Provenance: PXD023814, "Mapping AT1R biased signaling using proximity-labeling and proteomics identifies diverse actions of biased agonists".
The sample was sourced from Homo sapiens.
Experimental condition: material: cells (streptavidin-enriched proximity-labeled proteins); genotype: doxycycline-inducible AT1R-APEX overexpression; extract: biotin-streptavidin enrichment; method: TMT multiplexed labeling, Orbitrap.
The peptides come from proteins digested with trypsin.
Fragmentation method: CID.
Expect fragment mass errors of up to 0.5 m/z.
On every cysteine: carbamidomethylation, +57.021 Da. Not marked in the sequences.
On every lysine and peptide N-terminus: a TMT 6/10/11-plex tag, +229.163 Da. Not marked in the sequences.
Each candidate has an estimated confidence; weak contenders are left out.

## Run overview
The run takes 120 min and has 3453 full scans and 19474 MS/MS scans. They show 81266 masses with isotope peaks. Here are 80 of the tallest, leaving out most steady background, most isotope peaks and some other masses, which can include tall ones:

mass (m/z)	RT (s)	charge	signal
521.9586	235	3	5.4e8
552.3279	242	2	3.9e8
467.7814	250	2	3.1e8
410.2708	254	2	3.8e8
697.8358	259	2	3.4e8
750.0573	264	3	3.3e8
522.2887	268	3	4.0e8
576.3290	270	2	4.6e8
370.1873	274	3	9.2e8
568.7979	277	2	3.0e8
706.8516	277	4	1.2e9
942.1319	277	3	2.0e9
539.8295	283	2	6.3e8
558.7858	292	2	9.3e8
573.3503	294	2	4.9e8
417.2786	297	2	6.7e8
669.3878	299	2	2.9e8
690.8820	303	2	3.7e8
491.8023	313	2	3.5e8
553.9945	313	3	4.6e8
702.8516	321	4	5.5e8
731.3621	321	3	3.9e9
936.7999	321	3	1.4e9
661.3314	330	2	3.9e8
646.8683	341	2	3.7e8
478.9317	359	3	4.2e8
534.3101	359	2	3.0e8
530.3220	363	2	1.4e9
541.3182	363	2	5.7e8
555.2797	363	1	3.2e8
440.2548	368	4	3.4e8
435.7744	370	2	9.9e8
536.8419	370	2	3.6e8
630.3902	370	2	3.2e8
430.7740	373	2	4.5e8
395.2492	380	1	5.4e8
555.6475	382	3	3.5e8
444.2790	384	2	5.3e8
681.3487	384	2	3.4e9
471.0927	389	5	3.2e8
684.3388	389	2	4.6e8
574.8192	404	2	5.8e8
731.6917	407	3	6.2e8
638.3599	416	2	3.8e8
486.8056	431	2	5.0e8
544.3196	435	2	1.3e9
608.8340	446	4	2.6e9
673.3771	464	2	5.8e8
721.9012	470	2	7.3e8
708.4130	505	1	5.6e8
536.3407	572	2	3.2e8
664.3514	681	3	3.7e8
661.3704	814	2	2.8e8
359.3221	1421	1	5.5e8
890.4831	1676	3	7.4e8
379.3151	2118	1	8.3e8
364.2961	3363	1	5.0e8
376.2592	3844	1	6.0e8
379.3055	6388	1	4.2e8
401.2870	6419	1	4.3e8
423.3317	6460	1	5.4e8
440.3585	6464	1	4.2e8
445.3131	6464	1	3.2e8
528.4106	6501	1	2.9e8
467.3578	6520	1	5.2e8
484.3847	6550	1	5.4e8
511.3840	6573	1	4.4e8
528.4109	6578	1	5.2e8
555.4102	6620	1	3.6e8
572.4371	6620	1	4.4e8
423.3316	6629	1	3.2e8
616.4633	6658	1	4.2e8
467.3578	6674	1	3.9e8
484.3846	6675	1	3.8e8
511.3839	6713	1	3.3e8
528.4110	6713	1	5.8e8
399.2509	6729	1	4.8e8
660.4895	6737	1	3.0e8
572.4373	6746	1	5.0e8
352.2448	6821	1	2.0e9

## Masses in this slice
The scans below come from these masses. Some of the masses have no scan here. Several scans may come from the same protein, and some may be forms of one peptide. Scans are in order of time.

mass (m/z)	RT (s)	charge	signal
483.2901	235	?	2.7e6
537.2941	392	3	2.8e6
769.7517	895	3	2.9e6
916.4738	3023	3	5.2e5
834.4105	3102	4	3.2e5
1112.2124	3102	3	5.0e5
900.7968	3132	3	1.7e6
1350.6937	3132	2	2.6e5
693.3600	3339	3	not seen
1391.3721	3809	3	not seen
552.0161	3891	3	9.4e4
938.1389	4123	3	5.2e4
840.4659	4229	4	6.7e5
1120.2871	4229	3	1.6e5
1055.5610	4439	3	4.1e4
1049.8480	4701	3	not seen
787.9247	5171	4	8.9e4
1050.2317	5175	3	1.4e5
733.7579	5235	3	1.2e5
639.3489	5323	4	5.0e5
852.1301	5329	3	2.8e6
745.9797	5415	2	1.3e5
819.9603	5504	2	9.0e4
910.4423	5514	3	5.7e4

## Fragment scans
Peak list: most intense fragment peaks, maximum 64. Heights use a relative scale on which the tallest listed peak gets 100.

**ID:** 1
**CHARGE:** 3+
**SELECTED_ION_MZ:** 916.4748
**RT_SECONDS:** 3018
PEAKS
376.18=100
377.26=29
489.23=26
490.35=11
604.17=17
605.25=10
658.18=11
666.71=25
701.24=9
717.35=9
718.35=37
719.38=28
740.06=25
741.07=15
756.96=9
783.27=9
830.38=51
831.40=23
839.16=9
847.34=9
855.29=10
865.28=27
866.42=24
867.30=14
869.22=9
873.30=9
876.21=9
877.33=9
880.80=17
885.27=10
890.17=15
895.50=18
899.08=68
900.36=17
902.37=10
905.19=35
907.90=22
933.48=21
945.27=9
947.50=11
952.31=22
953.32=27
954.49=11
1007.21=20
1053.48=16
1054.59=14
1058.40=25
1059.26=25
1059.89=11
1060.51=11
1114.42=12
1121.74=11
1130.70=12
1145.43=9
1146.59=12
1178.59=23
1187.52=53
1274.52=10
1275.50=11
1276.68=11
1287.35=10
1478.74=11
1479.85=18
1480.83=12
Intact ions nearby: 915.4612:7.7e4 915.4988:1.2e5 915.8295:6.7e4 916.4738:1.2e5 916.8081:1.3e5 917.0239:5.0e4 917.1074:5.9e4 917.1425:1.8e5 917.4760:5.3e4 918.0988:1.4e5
Assignments: 376.18 y1, 377.26 y1 isotope, 489.23 y2, 490.35 y2 isotope, 604.17 b4 or y3, 666.71 b11++, 701.24 y4-NH3, 717.35 b5, 718.35 y4, 740.06 b12++, 783.27 b13++, 830.38 b6, 831.40 b6 isotope, 847.34 y5-H2O, 865.28 y5, 902.37 y14++, 952.31 y6, 1053.48 y7, 1058.40 b8, 1145.43 b9, 1274.52 b10, 1478.74 b12
Peptide call: SEGTLIDLSEGFSETSFNDIK, high
Protein: SH3 domain-binding protein 4 (SH3BP4, Q9P0V3)

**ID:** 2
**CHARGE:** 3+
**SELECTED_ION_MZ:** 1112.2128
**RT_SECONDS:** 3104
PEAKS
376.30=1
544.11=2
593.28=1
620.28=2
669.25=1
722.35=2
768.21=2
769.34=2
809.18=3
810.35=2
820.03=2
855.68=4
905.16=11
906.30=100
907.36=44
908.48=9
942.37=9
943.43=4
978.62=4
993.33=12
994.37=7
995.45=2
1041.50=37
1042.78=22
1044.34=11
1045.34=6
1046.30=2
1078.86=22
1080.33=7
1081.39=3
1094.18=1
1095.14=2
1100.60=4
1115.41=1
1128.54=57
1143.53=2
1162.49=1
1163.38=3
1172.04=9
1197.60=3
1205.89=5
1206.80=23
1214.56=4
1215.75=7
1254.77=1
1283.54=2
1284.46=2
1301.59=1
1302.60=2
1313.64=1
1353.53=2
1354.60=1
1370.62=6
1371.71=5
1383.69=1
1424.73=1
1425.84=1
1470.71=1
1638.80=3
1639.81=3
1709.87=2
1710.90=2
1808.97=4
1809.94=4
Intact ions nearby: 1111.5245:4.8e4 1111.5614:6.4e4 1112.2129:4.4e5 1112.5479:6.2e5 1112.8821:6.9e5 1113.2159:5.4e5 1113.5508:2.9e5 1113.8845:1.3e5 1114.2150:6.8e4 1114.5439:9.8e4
Assignments: 544.11 y4, 593.28 b3, 809.18 y7, 905.16 b15++, 906.30 y8, 907.36 y8 isotope, 942.37 b6, 943.43 b6 isotope, 978.62 b16++, 993.33 y9, 994.37 y9 isotope, 1041.50 b7, 1042.78 b17++, 1078.86 b18++, 1080.33 y10, 1081.39 y10 isotope, 1128.54 b19++, 1172.04 b20++, 1353.53 b10, 1354.60 b10 isotope, 1638.80 b13, 1639.81 b13 isotope, 1808.97 b15, 1809.94 b15 isotope
Peptide call: SYIEGYVPSQADVAVFEAVSSPPPADLCH, high
Protein: Elongation factor 1-beta (EEF1B2, P24534)

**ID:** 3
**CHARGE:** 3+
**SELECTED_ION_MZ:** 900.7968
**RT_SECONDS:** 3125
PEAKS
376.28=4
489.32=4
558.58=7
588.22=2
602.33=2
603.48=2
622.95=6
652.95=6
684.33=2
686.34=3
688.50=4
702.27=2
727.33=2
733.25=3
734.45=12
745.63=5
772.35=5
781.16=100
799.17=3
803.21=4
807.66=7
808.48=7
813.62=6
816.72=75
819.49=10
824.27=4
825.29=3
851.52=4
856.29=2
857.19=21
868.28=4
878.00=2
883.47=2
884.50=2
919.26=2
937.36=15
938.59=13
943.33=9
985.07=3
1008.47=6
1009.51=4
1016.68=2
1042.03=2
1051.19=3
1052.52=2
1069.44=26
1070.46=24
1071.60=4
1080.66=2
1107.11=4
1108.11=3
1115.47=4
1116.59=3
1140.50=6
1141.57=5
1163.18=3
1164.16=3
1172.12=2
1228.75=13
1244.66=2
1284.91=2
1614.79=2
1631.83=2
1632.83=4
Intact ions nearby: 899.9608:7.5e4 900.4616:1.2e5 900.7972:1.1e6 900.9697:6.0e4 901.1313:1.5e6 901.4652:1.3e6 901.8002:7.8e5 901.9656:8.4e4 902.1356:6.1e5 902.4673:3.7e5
Assignments: 588.22 y5, 684.33 y6-NH3, 781.16 b13++, 803.21 b6, 816.72 b14++, 943.33 b17++, 1052.52 y10-NH3, 1069.44 y10, 1115.47 b9, 1116.59 b9 isotope, 1140.50 y11, 1141.57 y11 isotope
Peptide call: NVSTGDVNVEMNAAPGVDLTQLLN, fairly high
Protein: Keratin, type I cytoskeletal 10 (KRT10, P13645) (or a close relative), a common contaminant

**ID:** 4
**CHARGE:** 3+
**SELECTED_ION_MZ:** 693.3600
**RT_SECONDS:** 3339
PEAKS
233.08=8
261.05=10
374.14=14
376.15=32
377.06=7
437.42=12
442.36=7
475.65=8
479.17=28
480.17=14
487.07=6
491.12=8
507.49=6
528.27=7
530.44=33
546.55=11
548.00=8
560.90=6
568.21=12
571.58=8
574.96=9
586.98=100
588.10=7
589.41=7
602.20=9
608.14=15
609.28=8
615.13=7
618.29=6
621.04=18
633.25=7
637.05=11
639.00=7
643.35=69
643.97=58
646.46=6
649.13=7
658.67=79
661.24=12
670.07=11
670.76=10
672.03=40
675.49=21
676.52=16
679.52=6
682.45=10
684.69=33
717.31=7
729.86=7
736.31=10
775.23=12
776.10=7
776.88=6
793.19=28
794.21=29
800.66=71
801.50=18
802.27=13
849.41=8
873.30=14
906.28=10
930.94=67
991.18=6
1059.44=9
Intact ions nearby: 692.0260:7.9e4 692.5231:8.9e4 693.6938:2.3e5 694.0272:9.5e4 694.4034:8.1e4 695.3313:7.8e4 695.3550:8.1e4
Assignments: 479.17 y4, 530.44 b8++, 586.98 b9++, 602.20 b4, 608.14 y5, 609.28 y5 isotope, 643.35 b10++, 672.03 b11++, 736.31 y6, 775.23 y7-H2O, 776.10 y7-H2O isotope, 793.19 y7, 800.66 b13++, 873.30 b7, 906.28 y8, 930.94 b15++, 1059.44 b8
Peptide call: DASVAEAWLLGQEPYLS, fairly high
Protein: Spectrin beta chain, non-erythrocytic 1 (SPTBN1, Q01082)

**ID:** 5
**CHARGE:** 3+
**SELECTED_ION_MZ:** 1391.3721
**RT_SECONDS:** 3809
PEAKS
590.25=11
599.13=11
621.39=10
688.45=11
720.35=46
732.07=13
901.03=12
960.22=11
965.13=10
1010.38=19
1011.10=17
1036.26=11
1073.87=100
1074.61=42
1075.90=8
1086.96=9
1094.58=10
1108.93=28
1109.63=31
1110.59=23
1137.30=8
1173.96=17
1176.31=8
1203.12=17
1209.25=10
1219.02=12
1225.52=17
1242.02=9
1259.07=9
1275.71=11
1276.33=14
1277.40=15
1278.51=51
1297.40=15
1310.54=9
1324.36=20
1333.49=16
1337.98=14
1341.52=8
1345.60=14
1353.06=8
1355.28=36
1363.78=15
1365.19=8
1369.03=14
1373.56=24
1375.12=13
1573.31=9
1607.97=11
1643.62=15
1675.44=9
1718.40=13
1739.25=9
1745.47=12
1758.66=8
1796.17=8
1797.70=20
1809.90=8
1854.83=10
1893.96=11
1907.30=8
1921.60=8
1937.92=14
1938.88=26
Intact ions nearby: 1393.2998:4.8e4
Assignments: 590.25 y3, 621.39 b3, 688.45 y4-NH3, 720.35 b4, 1010.38 y7, 1073.87 y18++, 1109.63 y8 or b7, 1173.96 y20++, 1209.25 y21++, 1337.98 y10, 1796.17 y14
Peptide call: NYNVPYEPDSVVM(+15.99)AEAPPGVETDLIDVGFTDDVK at M+2, medium
Protein: IST1 homolog (IST1, P53990), if the peptide is right

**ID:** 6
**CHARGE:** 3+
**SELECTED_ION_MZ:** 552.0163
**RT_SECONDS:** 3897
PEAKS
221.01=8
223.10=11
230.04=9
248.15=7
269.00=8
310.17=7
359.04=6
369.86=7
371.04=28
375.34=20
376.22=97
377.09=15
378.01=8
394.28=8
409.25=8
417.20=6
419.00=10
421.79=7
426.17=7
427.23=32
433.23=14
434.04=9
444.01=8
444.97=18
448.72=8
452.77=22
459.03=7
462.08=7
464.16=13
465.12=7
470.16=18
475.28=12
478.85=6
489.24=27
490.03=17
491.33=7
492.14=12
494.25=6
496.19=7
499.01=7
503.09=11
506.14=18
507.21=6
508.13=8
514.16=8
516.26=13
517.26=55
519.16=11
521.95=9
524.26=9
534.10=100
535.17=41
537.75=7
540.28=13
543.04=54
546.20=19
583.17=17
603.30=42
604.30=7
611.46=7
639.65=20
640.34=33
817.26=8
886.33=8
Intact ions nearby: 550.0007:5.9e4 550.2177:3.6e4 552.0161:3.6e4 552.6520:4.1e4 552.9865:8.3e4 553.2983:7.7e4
Assignments: 376.22 y1, 377.09 y1 isotope, 409.25 b5++, 452.77 b6++, 489.24 y2, 517.26 b7-H2O++ or y8-H2O++, 583.17 b9++ or y9++, 603.30 y4 or b3, 640.34 b10++
Peptide call: IFLTISFGGIK, high
Protein: Disabled homolog 1 (DAB1, O75553)

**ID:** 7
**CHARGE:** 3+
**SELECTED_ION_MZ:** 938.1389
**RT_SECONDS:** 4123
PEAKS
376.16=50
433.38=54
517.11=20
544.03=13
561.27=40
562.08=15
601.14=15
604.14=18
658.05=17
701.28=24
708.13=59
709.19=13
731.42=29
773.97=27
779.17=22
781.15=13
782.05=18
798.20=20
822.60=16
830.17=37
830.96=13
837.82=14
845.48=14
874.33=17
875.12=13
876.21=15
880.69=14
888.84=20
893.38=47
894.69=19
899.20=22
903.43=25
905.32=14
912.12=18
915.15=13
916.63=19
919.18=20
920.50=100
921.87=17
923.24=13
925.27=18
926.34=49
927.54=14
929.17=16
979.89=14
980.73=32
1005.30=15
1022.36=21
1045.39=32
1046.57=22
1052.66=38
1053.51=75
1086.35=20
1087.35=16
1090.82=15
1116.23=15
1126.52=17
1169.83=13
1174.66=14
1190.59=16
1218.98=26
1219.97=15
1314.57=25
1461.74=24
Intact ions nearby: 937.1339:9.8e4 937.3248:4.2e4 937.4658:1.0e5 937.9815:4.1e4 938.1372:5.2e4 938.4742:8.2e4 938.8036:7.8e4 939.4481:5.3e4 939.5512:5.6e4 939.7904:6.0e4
Assignments: 376.16 y1, 433.38 y2, 517.11 b3, 561.27 y3, 562.08 y3 isotope, 604.14 b4, 658.05 b11++, 701.28 b5, 708.13 y4, 709.19 y4 isotope, 731.42 b12++, 779.17 y5, 782.05 b13++, 830.17 b14-H2O++, 893.38 y6, 1022.36 y7, 1052.66 b18++, 1086.35 b9, 1087.35 b9 isotope, 1126.52 b19++, 1190.59 b20++, 1218.98 b21++, 1314.57 b11, 1461.74 b12
Peptide call: SAESPQDAADLFTDLENAFQGK, high
Protein: Gamma-tubulin complex component 3 (TUBGCP3, Q96CW5)

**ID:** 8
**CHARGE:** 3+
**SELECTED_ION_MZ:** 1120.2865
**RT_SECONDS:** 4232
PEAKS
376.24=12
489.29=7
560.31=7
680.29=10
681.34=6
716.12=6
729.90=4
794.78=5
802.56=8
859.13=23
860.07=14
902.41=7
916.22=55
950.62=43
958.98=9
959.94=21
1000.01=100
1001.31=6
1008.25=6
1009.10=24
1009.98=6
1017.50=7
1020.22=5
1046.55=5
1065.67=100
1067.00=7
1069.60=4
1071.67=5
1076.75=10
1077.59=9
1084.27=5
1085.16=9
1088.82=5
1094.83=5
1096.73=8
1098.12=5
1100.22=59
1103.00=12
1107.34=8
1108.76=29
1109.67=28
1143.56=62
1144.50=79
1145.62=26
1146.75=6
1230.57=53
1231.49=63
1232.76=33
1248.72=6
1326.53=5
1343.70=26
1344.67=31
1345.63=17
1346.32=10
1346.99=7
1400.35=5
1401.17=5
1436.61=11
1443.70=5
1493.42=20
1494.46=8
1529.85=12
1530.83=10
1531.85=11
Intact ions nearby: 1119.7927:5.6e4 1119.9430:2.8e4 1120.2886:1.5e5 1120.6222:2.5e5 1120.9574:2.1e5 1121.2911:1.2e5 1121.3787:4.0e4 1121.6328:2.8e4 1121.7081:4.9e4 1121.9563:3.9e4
Assignments: 376.24 y1, 489.29 y2, 560.31 y3, 680.29 b4, 681.34 b4 isotope, 729.90 b11++, 802.56 y5, 859.13 b13++, 958.98 b15++, 1000.01 b16-H2O++ or b16-NH3++, 1046.55 y7, 1108.76 b18++, 1143.56 y8, 1230.57 y9, 1231.49 b9-NH3, 1248.72 b9, 1343.70 y10, 1529.85 y12, 1530.83 y12 isotope
Peptide call: ISLHPIEDNPIEEISVLSPEDLEAIK, high
Protein: Structural maintenance of chromosomes protein 4 (SMC4, Q9NTJ3)

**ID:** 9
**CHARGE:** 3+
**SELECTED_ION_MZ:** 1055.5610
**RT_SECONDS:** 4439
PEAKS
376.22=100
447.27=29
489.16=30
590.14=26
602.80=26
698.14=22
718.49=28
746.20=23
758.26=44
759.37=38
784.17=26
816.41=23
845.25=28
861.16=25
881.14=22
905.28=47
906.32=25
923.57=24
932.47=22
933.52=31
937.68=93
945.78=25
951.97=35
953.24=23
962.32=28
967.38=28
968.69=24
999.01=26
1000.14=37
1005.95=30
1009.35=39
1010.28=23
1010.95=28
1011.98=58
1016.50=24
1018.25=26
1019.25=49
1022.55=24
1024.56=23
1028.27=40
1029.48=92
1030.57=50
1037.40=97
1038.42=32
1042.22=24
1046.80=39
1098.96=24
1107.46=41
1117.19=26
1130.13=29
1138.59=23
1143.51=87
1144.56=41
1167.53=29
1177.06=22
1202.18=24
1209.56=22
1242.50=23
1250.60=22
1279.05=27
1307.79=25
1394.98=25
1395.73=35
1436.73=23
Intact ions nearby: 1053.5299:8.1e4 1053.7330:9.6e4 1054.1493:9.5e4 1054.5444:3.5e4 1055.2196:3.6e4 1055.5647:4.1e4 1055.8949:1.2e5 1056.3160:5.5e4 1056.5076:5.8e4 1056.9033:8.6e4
Assignments: 376.22 y1, 489.16 y2, 845.25 y5, 905.28 b13++, 932.47 y6, 962.32 b14++ or a6, 1011.98 b15++, 1029.48 y7, 1030.57 y7 isotope, 1117.19 b17++, 1143.51 y8, 1144.56 y8 isotope, 1242.50 y9, 1250.60 b8, 1307.79 b9, 1394.98 b22++, 1436.73 b10
Peptide call: LLEIYEM(+15.99)LGEEEDIVNPSNELIK, high
Protein: FYVE, RhoGEF and PH domain-containing protein 4 (FGD4, Q96M96)

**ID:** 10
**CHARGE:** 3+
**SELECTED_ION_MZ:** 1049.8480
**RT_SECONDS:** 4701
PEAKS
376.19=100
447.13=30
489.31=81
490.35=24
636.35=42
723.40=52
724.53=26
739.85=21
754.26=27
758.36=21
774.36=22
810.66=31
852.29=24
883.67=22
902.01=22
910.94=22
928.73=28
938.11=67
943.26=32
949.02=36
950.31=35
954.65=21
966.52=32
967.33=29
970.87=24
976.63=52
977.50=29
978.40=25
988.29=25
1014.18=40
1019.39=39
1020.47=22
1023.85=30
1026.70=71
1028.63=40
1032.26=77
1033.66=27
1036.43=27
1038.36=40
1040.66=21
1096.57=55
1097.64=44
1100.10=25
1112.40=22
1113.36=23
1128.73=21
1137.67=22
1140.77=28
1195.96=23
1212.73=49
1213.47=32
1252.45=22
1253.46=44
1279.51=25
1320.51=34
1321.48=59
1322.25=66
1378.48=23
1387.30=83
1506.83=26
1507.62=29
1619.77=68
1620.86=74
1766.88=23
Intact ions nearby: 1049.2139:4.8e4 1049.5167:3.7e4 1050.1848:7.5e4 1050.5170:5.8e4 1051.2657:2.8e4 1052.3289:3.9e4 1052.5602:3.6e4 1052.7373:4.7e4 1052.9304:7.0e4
Assignments: 376.19 y1, 489.31 y2, 490.35 y2 isotope, 636.35 y3, 723.40 y4, 724.53 y4 isotope, 754.26 b11++, 810.66 b12++, 852.29 y5, 883.67 b13++, 943.26 b7, 1026.70 b16++, 1036.43 y15-H2O++, 1096.57 y7, 1097.64 y7 isotope, 1195.96 y18++, 1212.73 b19++, 1252.45 y9, 1253.46 y19++, 1320.51 b10, 1619.77 b12, 1620.86 b12 isotope, 1766.88 b13
Peptide call: ADNLNGEDFDWLFEGVEDESFLK, high
Protein: HAUS augmin-like complex subunit 3 (HAUS3, Q68CZ6)

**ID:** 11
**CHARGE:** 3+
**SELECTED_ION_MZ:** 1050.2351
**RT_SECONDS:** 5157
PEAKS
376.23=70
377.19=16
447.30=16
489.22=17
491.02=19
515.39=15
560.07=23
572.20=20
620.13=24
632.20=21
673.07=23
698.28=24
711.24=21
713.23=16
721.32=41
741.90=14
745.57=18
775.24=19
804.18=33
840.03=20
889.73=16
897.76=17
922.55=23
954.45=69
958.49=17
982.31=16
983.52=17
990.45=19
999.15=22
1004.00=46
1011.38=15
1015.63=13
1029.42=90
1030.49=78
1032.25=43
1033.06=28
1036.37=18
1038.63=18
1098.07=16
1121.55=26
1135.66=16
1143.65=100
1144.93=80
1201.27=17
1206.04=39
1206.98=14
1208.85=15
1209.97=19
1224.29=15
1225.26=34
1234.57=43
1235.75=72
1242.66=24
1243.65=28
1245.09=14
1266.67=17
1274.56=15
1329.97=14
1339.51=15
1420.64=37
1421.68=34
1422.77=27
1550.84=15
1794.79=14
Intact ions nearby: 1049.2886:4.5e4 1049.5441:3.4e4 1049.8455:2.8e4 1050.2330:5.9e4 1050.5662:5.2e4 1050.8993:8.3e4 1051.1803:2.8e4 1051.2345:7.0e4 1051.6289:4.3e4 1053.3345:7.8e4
Relative to scan 9, this peptide measures about 15.98 Da lighter. Recurring here: scan 9's y1, y2, y7, y8 and y9. Shifted by that mass, divided by the ion's charge: that scan's b8 to 1234.57, b10 to 1420.64, b13++ to 897.76, b15++ to 1004.00.
Assignments: 376.23 y1, 377.19 y1 isotope, 489.22 y2, 515.39 y7++, 572.20 y8++, 698.28 b4, 775.24 b11++, 840.03 b12++, 897.76 b13++, 954.45 b14++, 958.49 y15++, 990.45 b6, 1004.00 b15++, 1029.42 y7, 1121.55 b7, 1135.66 y18-H2O++, 1143.65 y8, 1144.93 y18++, 1209.97 b19++, 1234.57 b8, 1242.66 y9, 1420.64 b10, 1421.68 b10 isotope
Peptide call: LLEIYEMLGEEEDIVNPSNELIK, high
Protein: FYVE, RhoGEF and PH domain-containing protein 4 (FGD4, Q96M96)

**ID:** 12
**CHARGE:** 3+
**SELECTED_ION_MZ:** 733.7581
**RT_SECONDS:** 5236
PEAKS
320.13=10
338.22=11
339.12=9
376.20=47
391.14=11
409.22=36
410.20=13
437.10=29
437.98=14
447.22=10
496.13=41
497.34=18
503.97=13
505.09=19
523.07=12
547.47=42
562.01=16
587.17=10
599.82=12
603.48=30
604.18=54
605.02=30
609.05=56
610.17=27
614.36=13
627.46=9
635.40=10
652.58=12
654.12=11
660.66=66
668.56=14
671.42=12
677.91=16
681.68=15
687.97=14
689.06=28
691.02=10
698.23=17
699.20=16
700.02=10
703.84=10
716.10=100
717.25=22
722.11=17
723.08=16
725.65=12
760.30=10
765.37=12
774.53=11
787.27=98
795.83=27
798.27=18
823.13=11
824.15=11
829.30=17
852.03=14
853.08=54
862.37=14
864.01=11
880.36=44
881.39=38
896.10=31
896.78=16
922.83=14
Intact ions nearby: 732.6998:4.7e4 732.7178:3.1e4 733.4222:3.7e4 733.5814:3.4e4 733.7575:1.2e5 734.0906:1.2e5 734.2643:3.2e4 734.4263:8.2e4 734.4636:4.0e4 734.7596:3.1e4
Assignments: 338.22 y2, 391.14 y3-H2O, 409.22 y3, 410.20 y3 isotope, 496.13 y4, 547.47 b9++, 604.18 b10++, 609.05 y5, 610.17 y5 isotope, 660.66 b11++, 689.06 b12++, 765.37 b5, 774.53 y15++, 795.83 b14++, 880.36 y8, 896.10 b16++
Peptide call: TYTGLSGLALLGTIISAYR, high
Protein: E3 ubiquitin-protein ligase AMFR (AMFR, Q9UKV5)

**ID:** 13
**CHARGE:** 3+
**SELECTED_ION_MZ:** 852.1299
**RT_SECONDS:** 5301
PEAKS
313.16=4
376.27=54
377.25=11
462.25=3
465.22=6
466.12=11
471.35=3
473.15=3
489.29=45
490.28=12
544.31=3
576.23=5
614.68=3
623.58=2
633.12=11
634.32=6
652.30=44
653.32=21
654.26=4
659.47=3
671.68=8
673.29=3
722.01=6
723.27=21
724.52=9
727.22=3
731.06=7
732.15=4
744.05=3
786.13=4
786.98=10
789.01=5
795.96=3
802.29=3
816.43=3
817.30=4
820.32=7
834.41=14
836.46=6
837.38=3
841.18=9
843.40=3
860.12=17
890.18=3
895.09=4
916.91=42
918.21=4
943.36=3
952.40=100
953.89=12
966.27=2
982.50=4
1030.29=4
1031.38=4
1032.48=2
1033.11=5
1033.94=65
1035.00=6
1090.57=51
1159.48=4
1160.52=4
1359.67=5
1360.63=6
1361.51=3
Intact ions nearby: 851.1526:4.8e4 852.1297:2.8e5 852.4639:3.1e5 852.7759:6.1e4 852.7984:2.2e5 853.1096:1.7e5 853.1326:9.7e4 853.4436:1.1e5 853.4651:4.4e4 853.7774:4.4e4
Assignments: 376.27 y1, 377.25 y1 isotope, 471.35 y2-H2O, 489.29 y2, 490.28 y2 isotope, 652.30 y3, 653.32 y3 isotope, 723.27 y4, 836.46 y5, 837.38 y5 isotope, 860.12 b13++, 916.91 b14++, 952.40 b15++, 1033.94 b16++, 1159.48 b8, 1359.67 b10, 1360.63 b10 isotope
Peptide call: ADLEMQIESLTEELAYLK, high
Protein: Keratin, type I cytoskeletal 10 (KRT10, P13645) (or a close relative), a common contaminant

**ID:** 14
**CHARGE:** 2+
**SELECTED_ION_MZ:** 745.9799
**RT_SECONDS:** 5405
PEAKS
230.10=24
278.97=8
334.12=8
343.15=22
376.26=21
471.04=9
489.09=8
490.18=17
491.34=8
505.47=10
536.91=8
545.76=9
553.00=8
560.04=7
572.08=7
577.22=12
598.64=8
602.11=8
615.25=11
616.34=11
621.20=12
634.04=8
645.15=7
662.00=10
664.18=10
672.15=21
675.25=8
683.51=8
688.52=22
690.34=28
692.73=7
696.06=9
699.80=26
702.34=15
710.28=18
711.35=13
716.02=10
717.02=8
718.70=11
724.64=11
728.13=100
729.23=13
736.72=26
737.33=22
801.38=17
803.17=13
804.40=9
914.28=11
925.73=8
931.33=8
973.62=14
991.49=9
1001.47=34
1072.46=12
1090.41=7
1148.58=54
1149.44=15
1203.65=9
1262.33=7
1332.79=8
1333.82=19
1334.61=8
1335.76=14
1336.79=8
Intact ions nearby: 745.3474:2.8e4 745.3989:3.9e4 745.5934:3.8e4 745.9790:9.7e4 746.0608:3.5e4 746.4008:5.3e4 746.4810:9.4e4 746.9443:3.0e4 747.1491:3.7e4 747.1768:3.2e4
Assignments: 343.15 b1, 490.18 b2, 577.22 b3, 690.34 b4, 736.72 precursor-H2O++, 801.38 y7, 991.49 b7, 1001.47 y9, 1072.46 b8-H2O, 1090.41 b8, 1148.58 y10, 1149.44 y10 isotope, 1203.65 b9
Peptide call: LFSILSTVLLR, high
Protein: Dynein axonemal assembly factor 5 (DNAAF5, Q86Y56)

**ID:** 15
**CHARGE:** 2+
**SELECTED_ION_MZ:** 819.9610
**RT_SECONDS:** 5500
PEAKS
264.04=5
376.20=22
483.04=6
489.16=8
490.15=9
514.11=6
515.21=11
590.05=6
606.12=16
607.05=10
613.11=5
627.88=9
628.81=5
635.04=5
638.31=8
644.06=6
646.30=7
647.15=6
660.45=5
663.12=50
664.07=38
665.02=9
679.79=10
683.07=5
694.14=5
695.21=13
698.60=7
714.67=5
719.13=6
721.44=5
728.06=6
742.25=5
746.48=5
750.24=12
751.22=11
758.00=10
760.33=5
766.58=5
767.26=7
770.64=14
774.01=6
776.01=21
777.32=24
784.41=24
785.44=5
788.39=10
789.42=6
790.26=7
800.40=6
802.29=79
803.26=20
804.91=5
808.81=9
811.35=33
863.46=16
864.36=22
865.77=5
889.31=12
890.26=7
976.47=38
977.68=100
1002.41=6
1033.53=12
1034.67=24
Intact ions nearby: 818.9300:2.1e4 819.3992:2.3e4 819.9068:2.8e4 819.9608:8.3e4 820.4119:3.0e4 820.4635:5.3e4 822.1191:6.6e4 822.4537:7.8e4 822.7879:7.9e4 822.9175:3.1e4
Assignments: 264.04 y2, 490.15 b2, 606.12 y6, 663.12 y7, 750.24 b4, 863.46 b5, 889.31 y9, 890.26 y9 isotope, 976.47 b6, 1002.41 y10, 1033.53 b7
Peptide call: FLFLLLGPSSANM, high
Protein: Anion exchange protein 2 (SLC4A2, P04920)

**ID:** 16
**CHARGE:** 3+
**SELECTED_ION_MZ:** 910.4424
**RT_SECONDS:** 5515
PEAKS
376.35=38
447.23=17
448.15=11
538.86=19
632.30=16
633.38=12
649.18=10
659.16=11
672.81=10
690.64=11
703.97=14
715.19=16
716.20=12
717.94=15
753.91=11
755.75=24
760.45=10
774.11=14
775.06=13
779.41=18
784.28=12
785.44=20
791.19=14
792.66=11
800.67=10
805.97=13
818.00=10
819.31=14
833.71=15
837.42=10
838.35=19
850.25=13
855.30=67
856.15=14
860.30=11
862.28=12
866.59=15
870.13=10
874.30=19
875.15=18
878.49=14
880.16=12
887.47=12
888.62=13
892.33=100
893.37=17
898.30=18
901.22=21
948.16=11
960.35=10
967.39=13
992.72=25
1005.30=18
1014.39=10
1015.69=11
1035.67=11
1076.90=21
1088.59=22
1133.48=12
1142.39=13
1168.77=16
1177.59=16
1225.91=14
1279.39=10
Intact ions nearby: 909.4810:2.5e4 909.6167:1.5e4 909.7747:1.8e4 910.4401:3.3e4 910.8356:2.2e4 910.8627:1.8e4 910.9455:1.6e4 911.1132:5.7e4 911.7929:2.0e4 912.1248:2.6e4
Assignments: 774.11 b12++, 855.30 b13++, 874.30 b6-H2O, 892.33 b6, 893.37 b6 isotope, 948.16 b15++, 1005.30 b7, 1168.77 b19++, 1225.91 b20++
Peptide call: SEMESVLAQLDNYGQQELADLF, low
Protein: Glycine--tRNA ligase (GARS1, P41250), if the peptide is right

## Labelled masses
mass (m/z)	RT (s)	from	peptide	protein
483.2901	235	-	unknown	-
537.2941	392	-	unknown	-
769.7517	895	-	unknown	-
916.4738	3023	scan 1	SEGTLIDLSEGFSETSFNDIK	SH3BP4
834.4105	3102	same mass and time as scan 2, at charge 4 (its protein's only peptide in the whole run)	SYIEGYVPSQADVAVFEAVSSPPPADLCH	EEF1B2 (rests on one peptide)
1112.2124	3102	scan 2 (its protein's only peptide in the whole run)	SYIEGYVPSQADVAVFEAVSSPPPADLCH	EEF1B2 (rests on one peptide)
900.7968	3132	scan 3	NVSTGDVNVEMNAAPGVDLTQLLN	KRT10 (or a close relative), a contaminant
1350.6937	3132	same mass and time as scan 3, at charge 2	NVSTGDVNVEMNAAPGVDLTQLLN	KRT10 (or a close relative), a contaminant
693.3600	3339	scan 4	DASVAEAWLLGQEPYLS	SPTBN1
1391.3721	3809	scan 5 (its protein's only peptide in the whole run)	NYNVPYEPDSVVM(+15.99)AEAPPGVETDLIDVGFTDDVK at M+2 (uncertain)	IST1, if the peptide is right (rests on one peptide)
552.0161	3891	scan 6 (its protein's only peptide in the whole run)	IFLTISFGGIK	DAB1 (rests on one peptide)
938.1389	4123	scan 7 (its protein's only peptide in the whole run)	SAESPQDAADLFTDLENAFQGK	TUBGCP3 (rests on one peptide)
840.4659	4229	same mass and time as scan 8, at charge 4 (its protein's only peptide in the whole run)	ISLHPIEDNPIEEISVLSPEDLEAIK	SMC4 (rests on one peptide)
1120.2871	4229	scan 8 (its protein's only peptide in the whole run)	ISLHPIEDNPIEEISVLSPEDLEAIK	SMC4 (rests on one peptide)
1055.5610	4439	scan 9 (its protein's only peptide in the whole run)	LLEIYEM(+15.99)LGEEEDIVNPSNELIK	FGD4 (rests on one peptide)
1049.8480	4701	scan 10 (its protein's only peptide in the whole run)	ADNLNGEDFDWLFEGVEDESFLK	HAUS3 (rests on one peptide)
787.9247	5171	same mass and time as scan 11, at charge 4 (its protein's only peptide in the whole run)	LLEIYEMLGEEEDIVNPSNELIK	FGD4 (rests on one peptide)
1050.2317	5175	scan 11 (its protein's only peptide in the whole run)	LLEIYEMLGEEEDIVNPSNELIK	FGD4 (rests on one peptide)
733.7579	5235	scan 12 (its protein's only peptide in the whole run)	TYTGLSGLALLGTIISAYR	AMFR (rests on one peptide)
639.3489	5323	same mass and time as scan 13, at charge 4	ADLEMQIESLTEELAYLK	KRT10 (or a close relative), a contaminant
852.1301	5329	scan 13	ADLEMQIESLTEELAYLK	KRT10 (or a close relative), a contaminant
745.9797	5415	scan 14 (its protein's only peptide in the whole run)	LFSILSTVLLR	DNAAF5 (rests on one peptide)
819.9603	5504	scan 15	FLFLLLGPSSANM	SLC4A2
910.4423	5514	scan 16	SEMESVLAQLDNYGQQELADLF (uncertain)	GARS1, if the peptide is right

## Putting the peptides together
- Scans 3 and 13: 2 peptides of Keratin, type I cytoskeletal 10 (KRT10, P13645), a common contaminant. These scans cover residues 267-284 and 296-319 of its 584 residues.